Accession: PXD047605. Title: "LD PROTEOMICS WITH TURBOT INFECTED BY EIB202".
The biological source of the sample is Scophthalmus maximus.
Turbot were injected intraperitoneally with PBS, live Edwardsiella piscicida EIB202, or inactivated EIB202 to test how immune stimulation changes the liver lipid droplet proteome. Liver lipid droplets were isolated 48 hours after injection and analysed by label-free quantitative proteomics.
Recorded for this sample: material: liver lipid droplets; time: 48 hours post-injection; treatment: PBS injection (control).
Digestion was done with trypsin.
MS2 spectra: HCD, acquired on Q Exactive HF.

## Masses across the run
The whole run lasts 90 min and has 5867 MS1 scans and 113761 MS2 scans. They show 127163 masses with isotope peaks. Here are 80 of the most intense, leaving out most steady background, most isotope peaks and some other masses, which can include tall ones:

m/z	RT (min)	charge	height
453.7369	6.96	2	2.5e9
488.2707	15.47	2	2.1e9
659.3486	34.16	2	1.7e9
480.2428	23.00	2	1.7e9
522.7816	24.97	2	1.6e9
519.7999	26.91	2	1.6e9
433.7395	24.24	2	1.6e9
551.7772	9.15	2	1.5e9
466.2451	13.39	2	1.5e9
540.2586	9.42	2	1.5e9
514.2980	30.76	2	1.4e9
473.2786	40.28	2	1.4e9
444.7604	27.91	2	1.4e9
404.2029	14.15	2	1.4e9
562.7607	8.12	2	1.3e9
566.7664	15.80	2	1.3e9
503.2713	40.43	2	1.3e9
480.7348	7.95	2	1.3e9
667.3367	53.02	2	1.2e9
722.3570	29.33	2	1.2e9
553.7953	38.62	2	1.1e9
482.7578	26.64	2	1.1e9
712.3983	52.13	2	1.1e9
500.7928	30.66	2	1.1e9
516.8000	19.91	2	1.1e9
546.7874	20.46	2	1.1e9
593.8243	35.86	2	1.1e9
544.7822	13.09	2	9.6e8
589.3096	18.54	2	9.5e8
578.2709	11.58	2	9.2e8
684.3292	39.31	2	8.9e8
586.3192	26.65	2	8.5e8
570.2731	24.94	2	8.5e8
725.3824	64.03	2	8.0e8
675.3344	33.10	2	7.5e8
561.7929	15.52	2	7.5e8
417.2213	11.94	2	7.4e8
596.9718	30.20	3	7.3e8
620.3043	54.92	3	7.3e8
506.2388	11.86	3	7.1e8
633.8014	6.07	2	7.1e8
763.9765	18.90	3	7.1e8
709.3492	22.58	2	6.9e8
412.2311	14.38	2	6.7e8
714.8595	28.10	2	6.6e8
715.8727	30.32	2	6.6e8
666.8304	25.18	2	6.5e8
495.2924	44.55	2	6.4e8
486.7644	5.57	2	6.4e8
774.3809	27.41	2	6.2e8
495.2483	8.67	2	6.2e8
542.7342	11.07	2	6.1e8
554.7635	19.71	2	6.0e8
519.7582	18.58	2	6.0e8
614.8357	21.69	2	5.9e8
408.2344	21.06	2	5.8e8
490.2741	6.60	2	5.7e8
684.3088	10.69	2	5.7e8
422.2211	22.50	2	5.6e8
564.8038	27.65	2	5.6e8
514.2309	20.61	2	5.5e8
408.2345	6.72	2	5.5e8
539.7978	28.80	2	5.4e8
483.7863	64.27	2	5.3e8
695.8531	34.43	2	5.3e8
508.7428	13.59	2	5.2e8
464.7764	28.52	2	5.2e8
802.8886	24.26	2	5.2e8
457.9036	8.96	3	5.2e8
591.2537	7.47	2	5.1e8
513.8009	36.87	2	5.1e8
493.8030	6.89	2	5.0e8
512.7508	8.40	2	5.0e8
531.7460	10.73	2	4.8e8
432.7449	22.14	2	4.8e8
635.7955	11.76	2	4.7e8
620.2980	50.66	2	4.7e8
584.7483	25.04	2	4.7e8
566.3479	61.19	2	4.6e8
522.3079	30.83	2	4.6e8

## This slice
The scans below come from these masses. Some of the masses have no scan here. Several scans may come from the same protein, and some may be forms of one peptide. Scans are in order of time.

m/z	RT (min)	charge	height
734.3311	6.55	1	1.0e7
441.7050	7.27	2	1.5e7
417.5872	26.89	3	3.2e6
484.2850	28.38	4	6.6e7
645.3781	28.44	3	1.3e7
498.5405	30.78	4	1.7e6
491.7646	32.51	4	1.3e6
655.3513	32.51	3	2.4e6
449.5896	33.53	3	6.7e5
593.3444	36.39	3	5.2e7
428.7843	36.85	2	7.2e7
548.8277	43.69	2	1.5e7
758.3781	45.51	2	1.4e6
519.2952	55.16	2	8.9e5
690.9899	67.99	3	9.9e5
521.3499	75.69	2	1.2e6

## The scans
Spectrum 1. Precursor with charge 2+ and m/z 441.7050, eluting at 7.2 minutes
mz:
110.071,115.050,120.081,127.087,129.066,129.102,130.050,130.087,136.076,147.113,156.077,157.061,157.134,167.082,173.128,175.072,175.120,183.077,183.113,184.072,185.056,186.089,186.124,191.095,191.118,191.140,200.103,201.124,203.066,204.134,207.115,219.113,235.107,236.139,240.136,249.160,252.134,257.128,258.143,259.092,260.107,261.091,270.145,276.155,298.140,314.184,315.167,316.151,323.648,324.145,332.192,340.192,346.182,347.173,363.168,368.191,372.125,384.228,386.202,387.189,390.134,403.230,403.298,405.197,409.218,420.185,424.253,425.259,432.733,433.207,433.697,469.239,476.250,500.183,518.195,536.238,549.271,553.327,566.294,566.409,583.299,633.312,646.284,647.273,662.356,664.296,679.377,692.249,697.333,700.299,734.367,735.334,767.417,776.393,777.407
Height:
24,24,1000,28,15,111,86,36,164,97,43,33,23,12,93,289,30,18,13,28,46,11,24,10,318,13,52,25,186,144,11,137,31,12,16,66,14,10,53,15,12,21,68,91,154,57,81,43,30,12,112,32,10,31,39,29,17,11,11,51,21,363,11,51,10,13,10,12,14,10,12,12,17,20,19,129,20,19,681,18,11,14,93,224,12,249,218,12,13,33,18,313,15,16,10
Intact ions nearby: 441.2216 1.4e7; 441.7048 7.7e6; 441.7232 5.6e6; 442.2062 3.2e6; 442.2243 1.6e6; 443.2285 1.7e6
Assignments:
imm. F: 120.081
y1-H2O: 129.102
y1-NH3: 130.087
y1: 147.113
a2: 191.118
internal-AQ: 200.103
b2: 219.113
y2-H2O: 258.143
internal-EE: 259.092
y4-NH3^2: 260.107
internal-ME: 261.091
y2: 276.155
y5-H2O^2: 323.648
b3: 347.173
internal-MEE-H2O: 372.125
y3-H2O: 387.189
internal-MEE: 390.134
y3: 405.197
y4: 536.238
y5-H2O: 646.284
y5-NH3: 647.273
y5: 664.296
y6: 735.334
Hits:
1) FAQMEEK (99%)
From: aromatase (SMAX5B_011491, A0A2U9BMZ4)

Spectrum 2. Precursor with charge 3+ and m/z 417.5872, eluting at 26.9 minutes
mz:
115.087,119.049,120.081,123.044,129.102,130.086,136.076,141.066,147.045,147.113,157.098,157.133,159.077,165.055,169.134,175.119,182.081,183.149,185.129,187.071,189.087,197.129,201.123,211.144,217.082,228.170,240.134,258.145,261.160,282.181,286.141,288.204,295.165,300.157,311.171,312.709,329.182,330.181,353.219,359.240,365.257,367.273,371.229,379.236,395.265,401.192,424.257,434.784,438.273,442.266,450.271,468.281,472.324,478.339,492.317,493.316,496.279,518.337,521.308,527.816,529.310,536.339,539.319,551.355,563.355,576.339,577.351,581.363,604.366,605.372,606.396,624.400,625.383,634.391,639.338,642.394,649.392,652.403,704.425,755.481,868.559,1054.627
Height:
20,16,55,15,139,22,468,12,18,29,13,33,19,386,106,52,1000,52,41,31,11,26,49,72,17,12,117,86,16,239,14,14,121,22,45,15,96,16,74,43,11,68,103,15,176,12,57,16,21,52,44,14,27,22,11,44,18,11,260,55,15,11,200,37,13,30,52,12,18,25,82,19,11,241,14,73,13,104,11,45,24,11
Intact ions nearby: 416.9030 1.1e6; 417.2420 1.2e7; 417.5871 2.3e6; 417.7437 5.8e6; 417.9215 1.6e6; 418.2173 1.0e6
Assignments:
y1-H2O: 129.102
y1-NH3: 130.086
y1: 147.113
a2: 169.134
b2: 197.129
y2-H2O: 258.145
y7^2: 434.784
a5: 468.281
b5: 496.279
y9^2: 527.816
y4: 529.310
y10^2: 577.351
y5: 642.394
y6: 755.481
y7: 868.559
y9: 1054.627
Hits:
1) PVGELILRPEK (90%)
From: aromatase (SMAX5B_011491, A0A2U9BMZ4)

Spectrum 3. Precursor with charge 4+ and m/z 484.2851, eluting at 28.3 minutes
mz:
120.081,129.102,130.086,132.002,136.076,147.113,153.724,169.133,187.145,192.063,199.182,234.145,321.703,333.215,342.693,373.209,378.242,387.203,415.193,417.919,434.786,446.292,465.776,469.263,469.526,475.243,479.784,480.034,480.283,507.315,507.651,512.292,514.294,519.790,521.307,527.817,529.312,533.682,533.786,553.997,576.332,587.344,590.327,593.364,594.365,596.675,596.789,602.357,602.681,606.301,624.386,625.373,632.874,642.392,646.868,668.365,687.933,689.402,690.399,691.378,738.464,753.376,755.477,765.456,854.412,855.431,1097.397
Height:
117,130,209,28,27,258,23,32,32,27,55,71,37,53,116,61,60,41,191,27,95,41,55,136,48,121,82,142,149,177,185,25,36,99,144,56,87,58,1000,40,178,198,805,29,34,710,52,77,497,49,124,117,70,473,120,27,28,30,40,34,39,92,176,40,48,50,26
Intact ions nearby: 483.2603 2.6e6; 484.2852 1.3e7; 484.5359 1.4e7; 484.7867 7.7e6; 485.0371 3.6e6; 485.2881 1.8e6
Relative to scan 2, the neutral mass is about 683.37 Da heavier. Shared peaks include scan 2's y1, y4, y5, y6, y7^2 and y9^2.
Assignments:
y1-H2O: 129.102
y1-NH3: 130.086
y1: 147.113
y5^2: 321.703
b5^2: 342.693
y3: 373.209
y6^2: 378.242
b3: 415.193
y7^2: 434.786
b8^2: 469.263
parent-H2O^4: 479.784
parent-H2O^4 13C: 480.034
parent-H2O^4 13C2: 480.283
y13^3: 507.315
y13^3 13C: 507.651
b13^3: 521.307
y9^2: 527.817
y4: 529.312
b9^2: 533.786
b10^2: 590.327
b15^3: 596.675
y5-H2O: 624.386
y5-NH3: 625.373
y5: 642.392
b11^2: 646.868
y6: 755.477
Hits:
1) REELRPVGELILRPEK (99%)
From: aromatase (SMAX5B_011491, A0A2U9BMZ4)

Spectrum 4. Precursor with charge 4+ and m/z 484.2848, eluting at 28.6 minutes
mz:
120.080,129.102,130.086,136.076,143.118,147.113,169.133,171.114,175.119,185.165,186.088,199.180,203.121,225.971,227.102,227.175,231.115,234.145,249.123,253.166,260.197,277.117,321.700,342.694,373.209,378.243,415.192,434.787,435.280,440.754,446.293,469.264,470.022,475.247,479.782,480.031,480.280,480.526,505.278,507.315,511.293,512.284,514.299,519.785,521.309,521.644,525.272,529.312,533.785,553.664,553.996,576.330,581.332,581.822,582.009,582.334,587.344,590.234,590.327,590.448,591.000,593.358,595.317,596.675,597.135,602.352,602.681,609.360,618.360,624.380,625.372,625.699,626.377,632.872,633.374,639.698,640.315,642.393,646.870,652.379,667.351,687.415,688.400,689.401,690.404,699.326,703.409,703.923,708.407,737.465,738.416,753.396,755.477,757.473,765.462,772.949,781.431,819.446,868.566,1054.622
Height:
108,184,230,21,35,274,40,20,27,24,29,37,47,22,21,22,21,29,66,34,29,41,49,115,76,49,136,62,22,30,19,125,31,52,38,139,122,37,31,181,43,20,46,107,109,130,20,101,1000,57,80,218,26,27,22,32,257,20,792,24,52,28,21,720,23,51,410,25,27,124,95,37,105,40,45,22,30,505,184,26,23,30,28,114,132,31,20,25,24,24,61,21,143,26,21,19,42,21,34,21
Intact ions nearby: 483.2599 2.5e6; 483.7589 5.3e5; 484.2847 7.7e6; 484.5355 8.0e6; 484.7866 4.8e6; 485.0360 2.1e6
The same precursor as scan 3 and at about the same time. Shared peaks include that scan's y3, y4, y5, y5^2, y6, y6^2, y7^2 and y13^3.
Assignments:
y1-H2O: 129.102
y1-NH3: 130.086
y1: 147.113
internal-LI-CO: 199.180
internal-PE: 227.102
internal-LI: 227.175
y5^2: 321.700
b5^2: 342.694
y3: 373.209
y6^2: 378.243
b3: 415.192
y7^2: 434.787
b7^2: 440.754
b8^2: 469.264
parent-H2O^4: 479.782
parent-NH3^4: 480.031
parent-NH3^4 13C: 480.280
parent-NH3^4 13C2: 480.526
y13^3: 507.315
y4-H2O: 511.293
y4-NH3: 512.284
b13^3: 521.309
b13^3 13C: 521.644
b9-NH3^2: 525.272
y4: 529.312
b9^2: 533.785
b14^3: 553.664
b14^3 13C: 553.996
b10-NH3^2: 581.822
b10^2: 590.327
b15^3: 596.675
internal-PVGELI: 609.360
y5-H2O: 624.380
y5-NH3: 625.372
y5: 642.393
b11^2: 646.870
b5-NH3: 667.351
b12^2: 703.409
y12^2: 703.923
y6-H2O: 737.465
y6: 755.477
b13-NH3^2: 772.949
b6: 781.431
y7: 868.566
y9: 1054.622
Hits:
1) REELRPVGELILRPEK (99%)
From: aromatase (SMAX5B_011491, A0A2U9BMZ4)

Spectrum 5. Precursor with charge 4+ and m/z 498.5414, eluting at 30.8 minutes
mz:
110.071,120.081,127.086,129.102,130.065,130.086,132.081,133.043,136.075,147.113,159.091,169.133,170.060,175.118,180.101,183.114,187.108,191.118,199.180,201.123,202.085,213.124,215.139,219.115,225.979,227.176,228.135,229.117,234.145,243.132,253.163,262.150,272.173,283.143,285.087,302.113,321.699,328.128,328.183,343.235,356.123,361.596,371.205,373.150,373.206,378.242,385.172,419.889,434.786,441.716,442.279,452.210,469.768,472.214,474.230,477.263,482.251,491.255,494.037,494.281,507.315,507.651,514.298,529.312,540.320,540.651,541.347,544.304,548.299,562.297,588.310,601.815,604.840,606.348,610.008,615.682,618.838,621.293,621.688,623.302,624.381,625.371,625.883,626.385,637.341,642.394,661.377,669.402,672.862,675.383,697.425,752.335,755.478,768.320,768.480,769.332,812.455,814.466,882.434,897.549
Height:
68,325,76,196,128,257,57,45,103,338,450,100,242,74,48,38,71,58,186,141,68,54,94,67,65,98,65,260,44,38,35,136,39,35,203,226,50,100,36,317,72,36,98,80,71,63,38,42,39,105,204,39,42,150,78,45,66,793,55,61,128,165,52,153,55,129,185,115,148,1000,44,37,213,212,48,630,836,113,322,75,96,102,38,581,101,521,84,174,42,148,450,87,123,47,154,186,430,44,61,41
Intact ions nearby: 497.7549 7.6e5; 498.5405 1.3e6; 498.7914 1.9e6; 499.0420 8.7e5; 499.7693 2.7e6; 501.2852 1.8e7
Compared with scan 3, this peptide measures about 57.03 Da heavier. Recurring here: scan 3's y3, y4, y5, y5^2, y6, y6^2, y7^2 and y13^3. Shifted by that mass, divided by the ion's charge: scan 3's b3 to 472.214, b5^2 to 371.205, b9^2 to 562.297, b10^2 to 618.838, b11^2 to 675.383.
Assignments:
y1-H2O: 129.102
y1-NH3: 130.086
y1: 147.113
y3^2: 187.108
y5^2: 321.699
b5^2: 371.205
y3: 373.206
y6^2: 378.242
y7^2: 434.786
b3: 472.214
parent-H2O^4: 494.037
parent-NH3^4: 494.281
y13^3: 507.315
y13^3 13C: 507.651
y4: 529.312
b13^3: 540.320
b9^2: 562.297
b15^3: 615.682
b10^2: 618.838
y5-H2O: 624.381
y5-NH3: 625.371
y11^2: 625.883
y5: 642.394
b11^2: 675.383
y6: 755.478
Hits:
1) [+57.0215]-REELRPVGELILRPEK (60%)
2) REE[+57.0215]LRPVGELILRPEK (5%)
3) RE[+57.0215]ELRPVGELILRPEK (5%)
4) something else (30%)
From: aromatase (SMAX5B_011491, A0A2U9BMZ4), if the peptide is right

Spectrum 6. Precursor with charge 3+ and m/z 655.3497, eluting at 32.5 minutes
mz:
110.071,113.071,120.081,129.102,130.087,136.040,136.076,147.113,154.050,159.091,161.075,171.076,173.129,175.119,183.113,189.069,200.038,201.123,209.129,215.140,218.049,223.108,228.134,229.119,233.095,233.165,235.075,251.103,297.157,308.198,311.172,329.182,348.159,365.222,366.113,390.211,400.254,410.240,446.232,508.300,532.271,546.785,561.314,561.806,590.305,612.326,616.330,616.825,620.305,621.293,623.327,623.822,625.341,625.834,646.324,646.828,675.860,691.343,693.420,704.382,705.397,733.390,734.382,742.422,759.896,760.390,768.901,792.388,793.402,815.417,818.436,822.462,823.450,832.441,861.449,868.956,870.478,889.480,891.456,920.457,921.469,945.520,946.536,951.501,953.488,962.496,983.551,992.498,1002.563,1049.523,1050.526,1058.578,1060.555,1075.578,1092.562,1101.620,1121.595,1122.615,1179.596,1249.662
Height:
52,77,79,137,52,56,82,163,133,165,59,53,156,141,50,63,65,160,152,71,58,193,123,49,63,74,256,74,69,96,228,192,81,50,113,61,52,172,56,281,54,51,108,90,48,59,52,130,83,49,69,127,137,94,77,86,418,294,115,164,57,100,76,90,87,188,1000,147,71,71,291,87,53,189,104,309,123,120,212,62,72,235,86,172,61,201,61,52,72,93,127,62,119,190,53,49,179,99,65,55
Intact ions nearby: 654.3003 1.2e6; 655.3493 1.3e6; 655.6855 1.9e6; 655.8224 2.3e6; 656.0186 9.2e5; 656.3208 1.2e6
Assignments:
imm. H: 110.071
imm. W: 159.091
y1: 175.119
b3: 228.134
b4-H2O: 311.172
b4: 329.182
b5-H2O: 410.240
y4: 508.300
y10^2: 561.314
y11-H2O^2: 616.330
y11-NH3^2: 616.825
y11^2: 625.341
y12^2: 675.860
y6: 693.420
y13-H2O^2: 759.896
y13-NH3^2: 760.390
y13^2: 768.901
y14^2: 818.436
y7: 822.462
y15^2: 868.956
y8: 951.501
y10: 1121.595
y11: 1249.662
Hits:
1) GGITVWTQGLEEGKPVHR (99%)
From: START domain-containing protein 10 (STARD10, A0A8D3BCR2)
Likely co-fragmented peptide: SYAQQLTEWGK, 2+, precursor 655.82. Ions: y1 147.113, b2 251.103, y3 390.211, y5 620.305, b6 691.343, y6 733.390, b7 792.388, y7 861.449

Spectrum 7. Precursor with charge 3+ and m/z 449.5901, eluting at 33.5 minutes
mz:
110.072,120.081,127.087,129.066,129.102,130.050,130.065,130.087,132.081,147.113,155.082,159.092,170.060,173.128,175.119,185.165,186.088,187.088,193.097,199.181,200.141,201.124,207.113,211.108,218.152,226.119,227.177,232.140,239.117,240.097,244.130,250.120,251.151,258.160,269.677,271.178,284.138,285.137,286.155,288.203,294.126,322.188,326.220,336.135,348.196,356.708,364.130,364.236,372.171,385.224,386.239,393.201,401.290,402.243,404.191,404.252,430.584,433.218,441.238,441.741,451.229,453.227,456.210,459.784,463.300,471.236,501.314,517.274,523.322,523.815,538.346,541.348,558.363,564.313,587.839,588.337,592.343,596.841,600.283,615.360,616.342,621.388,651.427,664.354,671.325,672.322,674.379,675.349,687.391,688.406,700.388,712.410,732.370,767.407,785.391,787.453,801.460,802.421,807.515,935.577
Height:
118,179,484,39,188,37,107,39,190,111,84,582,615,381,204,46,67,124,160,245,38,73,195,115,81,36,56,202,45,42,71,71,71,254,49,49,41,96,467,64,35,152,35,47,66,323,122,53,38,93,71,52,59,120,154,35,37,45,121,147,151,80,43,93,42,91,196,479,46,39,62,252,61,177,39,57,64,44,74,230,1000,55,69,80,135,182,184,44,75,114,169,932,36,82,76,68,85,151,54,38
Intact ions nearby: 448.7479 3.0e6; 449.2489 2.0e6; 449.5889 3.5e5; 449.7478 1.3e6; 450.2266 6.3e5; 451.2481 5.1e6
Assignments:
imm. H: 110.072
a2: 127.087
b2: 155.082
y1: 175.119
y4^2: 269.677
y2-NH3: 271.178
y2: 288.203
y5^2: 326.220
y3: 401.290
y11^3: 430.584
y8-NH3^2: 459.784
y9-NH3^2: 523.815
y4: 538.346
y10-H2O^2: 587.839
y10-NH3^2: 588.337
y10^2: 596.841
y5: 651.427
y7: 807.515
y8: 935.577
Hits:
1) GPEQQGVLHLLR (90%)
From: Osteoclast-stimulating factor 1 (F2P81_005463, A0A6A4TGE3)
Likely co-fragmented peptide: IHLVEAQNLIAK, 3+, precursor 450.27. Ions: y1 147.113, y2 218.152, b2 251.151, b3 364.236, b4 463.300, y5 558.363, b5 592.343

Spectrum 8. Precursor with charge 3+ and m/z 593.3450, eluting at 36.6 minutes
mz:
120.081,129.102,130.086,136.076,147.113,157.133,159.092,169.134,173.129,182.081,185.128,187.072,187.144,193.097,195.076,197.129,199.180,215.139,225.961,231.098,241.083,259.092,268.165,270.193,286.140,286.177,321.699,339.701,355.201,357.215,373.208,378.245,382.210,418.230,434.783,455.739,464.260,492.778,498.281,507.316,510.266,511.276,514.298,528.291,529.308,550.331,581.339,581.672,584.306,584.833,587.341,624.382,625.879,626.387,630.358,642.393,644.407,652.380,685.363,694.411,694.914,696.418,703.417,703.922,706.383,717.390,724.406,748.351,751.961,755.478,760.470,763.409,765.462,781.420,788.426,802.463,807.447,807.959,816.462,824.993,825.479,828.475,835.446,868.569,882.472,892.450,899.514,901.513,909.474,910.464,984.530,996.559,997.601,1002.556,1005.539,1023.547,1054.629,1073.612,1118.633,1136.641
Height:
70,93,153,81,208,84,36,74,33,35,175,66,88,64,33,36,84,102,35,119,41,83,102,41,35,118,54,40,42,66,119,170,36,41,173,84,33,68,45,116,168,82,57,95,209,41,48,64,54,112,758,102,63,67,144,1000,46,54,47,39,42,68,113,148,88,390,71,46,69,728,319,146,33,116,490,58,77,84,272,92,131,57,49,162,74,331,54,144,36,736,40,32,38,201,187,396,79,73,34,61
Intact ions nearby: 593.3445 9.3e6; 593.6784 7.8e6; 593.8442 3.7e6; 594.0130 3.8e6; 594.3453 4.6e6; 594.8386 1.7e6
Against scan 4, this peptide measures about 156.10 Da lighter. The peaks in common include scan 4's y5^2, y6, y6^2, y7, y7^2, y9, y12^2 and y13^3. Shifted by that mass, divided by the ion's charge: that scan's b3 to 259.092 (b2 here), b9^2 to 455.739 (b8^2 here).
Assignments:
y1-H2O: 129.102
y1-NH3: 130.086
y1: 147.113
internal-PV-CO: 169.134
internal-GE: 187.072
internal-PV: 197.129
a2: 231.098
b2-H2O: 241.083
b2: 259.092
internal-LR: 270.193
internal-VGE: 286.140
y5^2: 321.699
y3-H2O: 355.201
y3: 373.208
y6^2: 378.245
b7-H2O^2: 382.210
y7^2: 434.783
b8^2: 455.739
y13^3: 507.316
b4-H2O: 510.266
y4: 529.308
y14^3: 550.331
parent-H2O^3: 587.341
y5-H2O: 624.382
y11^2: 625.879
y5: 642.393
b12-H2O^2: 694.411
y12-H2O^2: 694.914
b12^2: 703.417
y12^2: 703.922
b6-H2O: 706.383
b6: 724.406
y13-NH3^2: 751.961
y6: 755.478
y13^2: 760.470
b7-H2O: 763.409
b7: 781.420
b14-H2O^2: 807.447
b14-NH3^2: 807.959
b14^2: 816.462
y14^2: 824.993
y7: 868.569
a8: 882.472
b8-H2O: 892.450
b8: 910.464
y8: 997.601
b9-H2O: 1005.539
b9: 1023.547
y9: 1054.629
b10-H2O: 1118.633
b10: 1136.641
Hits:
1) EELRPVGELILRPEK (99%)
From: aromatase (SMAX5B_011491, A0A2U9BMZ4)

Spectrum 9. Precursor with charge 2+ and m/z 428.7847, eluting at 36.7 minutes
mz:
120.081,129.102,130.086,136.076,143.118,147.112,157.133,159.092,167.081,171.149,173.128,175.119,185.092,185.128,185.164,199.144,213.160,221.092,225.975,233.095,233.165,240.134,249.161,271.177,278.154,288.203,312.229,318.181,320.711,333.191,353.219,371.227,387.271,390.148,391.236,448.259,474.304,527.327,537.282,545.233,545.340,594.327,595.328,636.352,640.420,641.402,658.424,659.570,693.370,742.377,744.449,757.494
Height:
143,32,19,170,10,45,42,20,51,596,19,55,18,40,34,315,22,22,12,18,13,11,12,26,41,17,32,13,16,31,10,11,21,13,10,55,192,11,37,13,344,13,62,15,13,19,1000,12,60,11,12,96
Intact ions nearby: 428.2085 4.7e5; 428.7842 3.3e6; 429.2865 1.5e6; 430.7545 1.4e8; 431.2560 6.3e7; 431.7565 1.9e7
Assignments:
internal-LA-CO: 157.133
a2: 171.149
y1: 175.119
internal-LA: 185.128
internal-VL-CO: 185.164
b2: 199.144
internal-VL: 213.160
y2-NH3: 271.177
y2: 288.203
b3: 312.229
y6-H2O^2: 320.711
internal-VLAS: 371.227
y3: 387.271
y4: 474.304
y5-H2O: 527.327
y5: 545.340
y6-H2O: 640.420
y6-NH3: 641.402
y6: 658.424
y7: 757.494
Hits:
1) VVLASVLR (99%)
From: aromatase (SMAX5B_011491, A0A2U9BMZ4)

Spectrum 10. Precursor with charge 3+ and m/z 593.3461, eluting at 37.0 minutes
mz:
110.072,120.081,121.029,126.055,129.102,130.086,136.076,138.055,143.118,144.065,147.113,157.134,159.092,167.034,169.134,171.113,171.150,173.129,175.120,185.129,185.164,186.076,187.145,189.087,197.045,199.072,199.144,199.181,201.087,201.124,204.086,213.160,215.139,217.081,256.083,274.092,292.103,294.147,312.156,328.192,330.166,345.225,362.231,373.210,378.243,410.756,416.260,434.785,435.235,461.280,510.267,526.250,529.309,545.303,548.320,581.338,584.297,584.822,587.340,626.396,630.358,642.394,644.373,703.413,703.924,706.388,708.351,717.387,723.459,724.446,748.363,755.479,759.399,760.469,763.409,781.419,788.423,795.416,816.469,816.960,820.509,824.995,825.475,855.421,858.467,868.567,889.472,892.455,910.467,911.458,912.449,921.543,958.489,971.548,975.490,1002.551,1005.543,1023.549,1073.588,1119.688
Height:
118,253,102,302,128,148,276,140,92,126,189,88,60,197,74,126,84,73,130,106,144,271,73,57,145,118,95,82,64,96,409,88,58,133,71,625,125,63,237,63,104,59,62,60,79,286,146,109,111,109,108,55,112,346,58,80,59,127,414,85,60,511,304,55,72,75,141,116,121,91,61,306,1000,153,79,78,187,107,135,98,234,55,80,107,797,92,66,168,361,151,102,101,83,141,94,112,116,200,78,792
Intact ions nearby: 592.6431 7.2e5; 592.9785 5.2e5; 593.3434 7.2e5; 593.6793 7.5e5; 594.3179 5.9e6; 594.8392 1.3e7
Same precursor as scan 8 and at about the same time. Shared peaks include scan 8's y5, y6, y6^2, y7, y7^2, y12^2, y13^2 and y14^2.
Assignments:
y1-H2O: 129.102
y1-NH3: 130.086
y1: 147.113
y3: 373.210
y6^2: 378.243
y7^2: 434.785
b4-H2O: 510.267
y4: 529.309
parent-H2O^3: 587.340
y5: 642.394
b12^2: 703.413
y12^2: 703.924
b6-H2O: 706.388
y6: 755.479
y13^2: 760.469
b7-H2O: 763.409
b7: 781.419
b14^2: 816.469
y14^2: 824.995
y7: 868.567
b8-H2O: 892.455
b8: 910.467
b9-H2O: 1005.543
b9: 1023.549
Hits:
1) EELRPVGELILRPEK (99%)
From: aromatase (SMAX5B_011491, A0A2U9BMZ4)
Likely co-fragmented peptide: ESIVDVEAAVR, 2+, precursor 594.31. Ions: y1 175.120, b2 217.081, b3 330.166, y3 345.225, y4 416.260, y5 545.303, y6 644.373, y7 759.399, y8 858.467, y9 971.548

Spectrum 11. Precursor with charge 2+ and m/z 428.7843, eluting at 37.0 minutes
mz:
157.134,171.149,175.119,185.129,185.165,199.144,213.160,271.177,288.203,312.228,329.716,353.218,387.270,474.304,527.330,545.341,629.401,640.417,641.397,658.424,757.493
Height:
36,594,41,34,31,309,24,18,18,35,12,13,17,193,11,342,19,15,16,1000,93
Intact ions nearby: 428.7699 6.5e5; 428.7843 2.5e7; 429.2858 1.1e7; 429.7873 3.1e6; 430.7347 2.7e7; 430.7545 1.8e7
Same precursor as scan 9 and at about the same time. The peaks in common include scan 9's b3, y1, y2, y3, y4, y5, y6 and y7.
Assignments:
internal-LA-CO: 157.134
a2: 171.149
y1: 175.119
internal-LA: 185.129
internal-VL-CO: 185.165
b2: 199.144
internal-VL: 213.160
y2-NH3: 271.177
y2: 288.203
b3: 312.228
y6^2: 329.716
y3: 387.270
y4: 474.304
y5-H2O: 527.330
y5: 545.341
y6-H2O: 640.417
y6-NH3: 641.397
y6: 658.424
y7: 757.493
Hits:
1) VVLASVLR (99%)
From: aromatase (SMAX5B_011491, A0A2U9BMZ4)

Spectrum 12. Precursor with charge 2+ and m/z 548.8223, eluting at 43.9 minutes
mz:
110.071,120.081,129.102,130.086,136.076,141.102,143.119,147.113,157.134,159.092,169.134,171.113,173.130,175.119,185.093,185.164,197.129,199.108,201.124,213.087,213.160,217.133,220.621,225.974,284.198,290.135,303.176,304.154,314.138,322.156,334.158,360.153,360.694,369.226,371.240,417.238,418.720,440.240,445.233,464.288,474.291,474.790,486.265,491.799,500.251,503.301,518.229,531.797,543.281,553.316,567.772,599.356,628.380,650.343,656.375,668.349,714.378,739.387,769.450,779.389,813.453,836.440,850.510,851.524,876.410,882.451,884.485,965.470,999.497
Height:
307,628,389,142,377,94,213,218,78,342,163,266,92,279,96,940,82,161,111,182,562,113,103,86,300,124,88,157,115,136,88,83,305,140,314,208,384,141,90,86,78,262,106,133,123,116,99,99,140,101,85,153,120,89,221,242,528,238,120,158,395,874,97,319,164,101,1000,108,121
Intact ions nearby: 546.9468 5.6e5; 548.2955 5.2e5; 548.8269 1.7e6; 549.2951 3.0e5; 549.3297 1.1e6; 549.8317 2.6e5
Assignments:
y1: 175.119
a2: 185.164
b2: 213.160
b3: 284.198
y3: 371.240
y4: 486.265
y5: 599.356
y6: 714.378
y7: 813.453
y8: 884.485
Hits:
1) VLAVDIDPVR (99%)
From: Trimethylguanosine synthase (TGS1, A0A8D3BBZ1)

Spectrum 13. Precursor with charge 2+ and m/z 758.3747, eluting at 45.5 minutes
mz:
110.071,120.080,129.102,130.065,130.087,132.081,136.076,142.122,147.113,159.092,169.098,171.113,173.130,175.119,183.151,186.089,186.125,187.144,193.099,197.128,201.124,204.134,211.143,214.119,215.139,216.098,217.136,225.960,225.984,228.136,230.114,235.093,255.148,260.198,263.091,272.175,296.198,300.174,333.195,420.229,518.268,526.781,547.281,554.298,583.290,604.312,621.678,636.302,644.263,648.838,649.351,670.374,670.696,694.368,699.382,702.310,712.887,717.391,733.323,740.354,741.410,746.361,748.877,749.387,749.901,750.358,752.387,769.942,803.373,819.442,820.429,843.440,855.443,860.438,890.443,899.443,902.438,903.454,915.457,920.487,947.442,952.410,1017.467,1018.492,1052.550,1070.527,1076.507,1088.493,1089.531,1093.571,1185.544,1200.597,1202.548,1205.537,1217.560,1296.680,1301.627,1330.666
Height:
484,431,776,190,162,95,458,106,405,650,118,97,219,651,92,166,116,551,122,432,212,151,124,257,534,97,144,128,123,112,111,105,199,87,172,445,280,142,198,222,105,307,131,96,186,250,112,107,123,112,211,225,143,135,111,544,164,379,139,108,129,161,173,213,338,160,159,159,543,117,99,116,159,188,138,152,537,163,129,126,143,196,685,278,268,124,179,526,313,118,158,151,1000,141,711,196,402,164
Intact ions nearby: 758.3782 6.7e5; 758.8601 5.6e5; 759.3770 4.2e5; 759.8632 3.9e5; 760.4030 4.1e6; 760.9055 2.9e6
Assignments:
y1-H2O: 129.102
y1-NH3: 130.087
imm. Y: 136.076
y1: 147.113
imm. W: 159.092
a2: 187.144
b2-H2O: 197.128
b2: 215.139
b3-H2O: 296.198
y2: 333.195
y3: 420.229
y4: 583.290
y5: 746.361
parent-H2O^2: 749.387
b8-H2O: 752.387
y6: 803.373
y7: 902.438
b9-H2O: 915.457
y8: 1017.467
y9: 1088.493
y10-NH3: 1185.544
y10: 1202.548
y11: 1301.627
Hits:
1) LTVNADVGYYSWK (99%)
From: START domain-containing protein 10 (STARD10, A0A8D3BCR2)

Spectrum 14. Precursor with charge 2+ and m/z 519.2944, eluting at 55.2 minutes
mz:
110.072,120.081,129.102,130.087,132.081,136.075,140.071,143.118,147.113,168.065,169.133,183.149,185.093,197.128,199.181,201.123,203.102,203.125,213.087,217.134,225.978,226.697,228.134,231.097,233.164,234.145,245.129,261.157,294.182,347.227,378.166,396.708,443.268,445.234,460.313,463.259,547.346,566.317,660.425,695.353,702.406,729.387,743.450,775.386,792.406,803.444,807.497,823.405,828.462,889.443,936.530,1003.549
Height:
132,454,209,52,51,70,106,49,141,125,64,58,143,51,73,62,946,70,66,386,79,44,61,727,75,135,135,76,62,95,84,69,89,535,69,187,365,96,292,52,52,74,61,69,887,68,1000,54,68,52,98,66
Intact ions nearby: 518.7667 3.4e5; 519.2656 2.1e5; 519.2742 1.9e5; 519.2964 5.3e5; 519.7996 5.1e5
Assignments:
imm. F: 120.081
y1-H2O: 129.102
y1-NH3: 130.087
y1: 147.113
internal-LS: 201.123
a2: 203.102
b2-H2O: 213.087
b2: 231.097
y2: 234.145
y3: 347.227
b3: 378.166
y4: 460.313
y5: 547.346
y6: 660.425
y7: 807.497
Hits:
1) TEFLSLLSK (90%)
From: Osteoclast-stimulating factor 1 (F2P81_005463, A0A6A4TGE3)

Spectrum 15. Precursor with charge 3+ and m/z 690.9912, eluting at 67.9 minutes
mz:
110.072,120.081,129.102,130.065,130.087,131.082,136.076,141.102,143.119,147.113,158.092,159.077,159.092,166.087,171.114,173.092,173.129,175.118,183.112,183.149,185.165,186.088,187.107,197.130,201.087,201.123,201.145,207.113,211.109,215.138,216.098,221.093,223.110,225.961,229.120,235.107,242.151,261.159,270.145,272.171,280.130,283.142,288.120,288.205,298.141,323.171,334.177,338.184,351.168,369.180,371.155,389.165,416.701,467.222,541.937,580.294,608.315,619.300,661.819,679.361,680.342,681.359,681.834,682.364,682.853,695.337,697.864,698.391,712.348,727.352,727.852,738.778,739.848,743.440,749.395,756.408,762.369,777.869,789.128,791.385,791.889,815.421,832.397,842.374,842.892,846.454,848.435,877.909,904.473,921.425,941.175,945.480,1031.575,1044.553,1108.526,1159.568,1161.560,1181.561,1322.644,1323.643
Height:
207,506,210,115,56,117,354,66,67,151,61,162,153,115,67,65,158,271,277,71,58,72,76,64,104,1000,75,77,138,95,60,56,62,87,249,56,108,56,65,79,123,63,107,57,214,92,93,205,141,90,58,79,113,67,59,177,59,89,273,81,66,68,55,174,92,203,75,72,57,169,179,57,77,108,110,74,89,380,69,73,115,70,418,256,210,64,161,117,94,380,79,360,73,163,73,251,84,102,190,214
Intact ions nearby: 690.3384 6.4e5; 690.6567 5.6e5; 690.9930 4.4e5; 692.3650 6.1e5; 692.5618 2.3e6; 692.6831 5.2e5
Assignments:
imm. H: 110.072
internal-SA-CO: 131.082
imm. Y: 136.076
y1-NH3: 158.092
internal-SA: 159.077
internal-AE-CO: 173.092
y1: 175.118
internal-VS: 187.107
internal-AE: 201.087
a2: 201.123
b2-H2O: 211.109
b2: 229.120
internal-SAE: 288.120
b3-H2O: 298.141
y2: 338.184
b4-H2O: 369.180
internal-SAET: 389.165
y6^2: 416.701
y3: 467.222
y9^2: 580.294
y10^2: 661.819
y5: 695.337
y11^2: 727.352
y11^2 13C: 727.852
y12^2: 777.869
y6: 832.397
y14^2: 877.909
y15^2: 921.425
y7: 945.480
y8: 1044.553
y9: 1159.568
y10: 1322.644
y10 13C: 1323.643
Hits:
1) EVSAETMYDVLHDIEYR via the M+1 peak (99%)
From: START domain-containing protein 10 (STARD10, A0A8D3BCR2)

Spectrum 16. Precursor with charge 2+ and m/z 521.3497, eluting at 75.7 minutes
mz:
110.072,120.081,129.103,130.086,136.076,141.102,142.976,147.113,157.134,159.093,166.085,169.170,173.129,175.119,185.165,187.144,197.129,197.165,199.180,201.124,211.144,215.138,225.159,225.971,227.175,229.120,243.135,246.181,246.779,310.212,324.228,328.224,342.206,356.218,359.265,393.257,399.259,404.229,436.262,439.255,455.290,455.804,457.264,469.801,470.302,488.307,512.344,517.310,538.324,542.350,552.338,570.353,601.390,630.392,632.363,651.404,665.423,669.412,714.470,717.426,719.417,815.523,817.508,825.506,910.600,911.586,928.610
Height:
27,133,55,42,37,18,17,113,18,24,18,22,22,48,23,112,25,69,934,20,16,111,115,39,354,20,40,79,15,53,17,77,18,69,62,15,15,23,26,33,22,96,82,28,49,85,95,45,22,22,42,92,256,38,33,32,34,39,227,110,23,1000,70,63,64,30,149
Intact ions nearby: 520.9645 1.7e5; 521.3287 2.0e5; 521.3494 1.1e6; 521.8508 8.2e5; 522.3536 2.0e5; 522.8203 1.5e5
Assignments:
y1-H2O: 129.103
y1-NH3: 130.086
y1: 147.113
internal-LT-CO: 187.144
internal-LT-H2O: 197.129
a2: 199.180
internal-LT: 215.138
b2: 227.175
internal-LE: 243.135
y2: 246.181
b3-H2O: 310.212
b3: 328.224
internal-LLE: 356.218
y3: 359.265
y7-H2O^2: 399.259
y8-H2O^2: 455.804
internal-TLLE: 457.264
y4-H2O: 470.302
y4: 488.307
parent-H2O^2: 512.344
y5: 601.390
b6-H2O: 665.423
y6: 714.470
y7: 815.523
y8-H2O: 910.600
y8-NH3: 911.586
y8: 928.610
Hits:
1) LLTLLELVK (99%)
From: NADH-ubiquinone oxidoreductase chain 2 (ND2, F8R8N3)

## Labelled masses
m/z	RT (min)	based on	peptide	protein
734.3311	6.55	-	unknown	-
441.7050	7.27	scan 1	FAQMEEK	aromatase (A0A2U9BMZ4)
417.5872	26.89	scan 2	PVGELILRPEK	aromatase (A0A2U9BMZ4)
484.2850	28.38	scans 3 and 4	REELRPVGELILRPEK	aromatase (A0A2U9BMZ4)
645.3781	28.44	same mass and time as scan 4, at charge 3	REELRPVGELILRPEK	aromatase (A0A2U9BMZ4)
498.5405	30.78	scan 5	[+57.0215]-REELRPVGELILRPEK (uncertain)	aromatase (A0A2U9BMZ4), if the peptide is right
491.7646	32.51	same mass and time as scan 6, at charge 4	GGITVWTQGLEEGKPVHR	STARD10
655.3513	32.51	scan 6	GGITVWTQGLEEGKPVHR	STARD10
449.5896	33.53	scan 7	GPEQQGVLHLLR	Osteoclast-stimulating factor 1 (A0A6A4TGE3)
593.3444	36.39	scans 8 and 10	EELRPVGELILRPEK	aromatase (A0A2U9BMZ4)
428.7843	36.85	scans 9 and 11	VVLASVLR	aromatase (A0A2U9BMZ4)
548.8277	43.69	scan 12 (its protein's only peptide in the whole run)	VLAVDIDPVR	TGS1 (rests on one peptide)
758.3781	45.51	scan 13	LTVNADVGYYSWK	STARD10
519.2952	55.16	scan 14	TEFLSLLSK	Osteoclast-stimulating factor 1 (A0A6A4TGE3)
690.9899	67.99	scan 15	EVSAETMYDVLHDIEYR via the M+1 peak	STARD10
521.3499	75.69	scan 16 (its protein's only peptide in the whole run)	LLTLLELVK	ND2 (rests on one peptide)

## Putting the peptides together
- Scans 1, 2, 3, 4, 8, 9, 10 and 11: 5 peptides of aromatase (SMAX5B_011491, A0A2U9BMZ4). These scans cover residues 487-501 and 511-526 of its 540 residues. Scan 5 may belong here too.
- Scans 6, 13 and 15: 3 peptides of START domain-containing protein 10 (STARD10, A0A8D3BCR2). These scans cover residues 34-51, 60-76 and 92-104 of its 262 residues.
- Scans 7 and 14: 2 peptides of Osteoclast-stimulating factor 1 (F2P81_005463, A0A6A4TGE3). These scans cover residues 1610-1621 and 1812-1820 of its 2322 residues.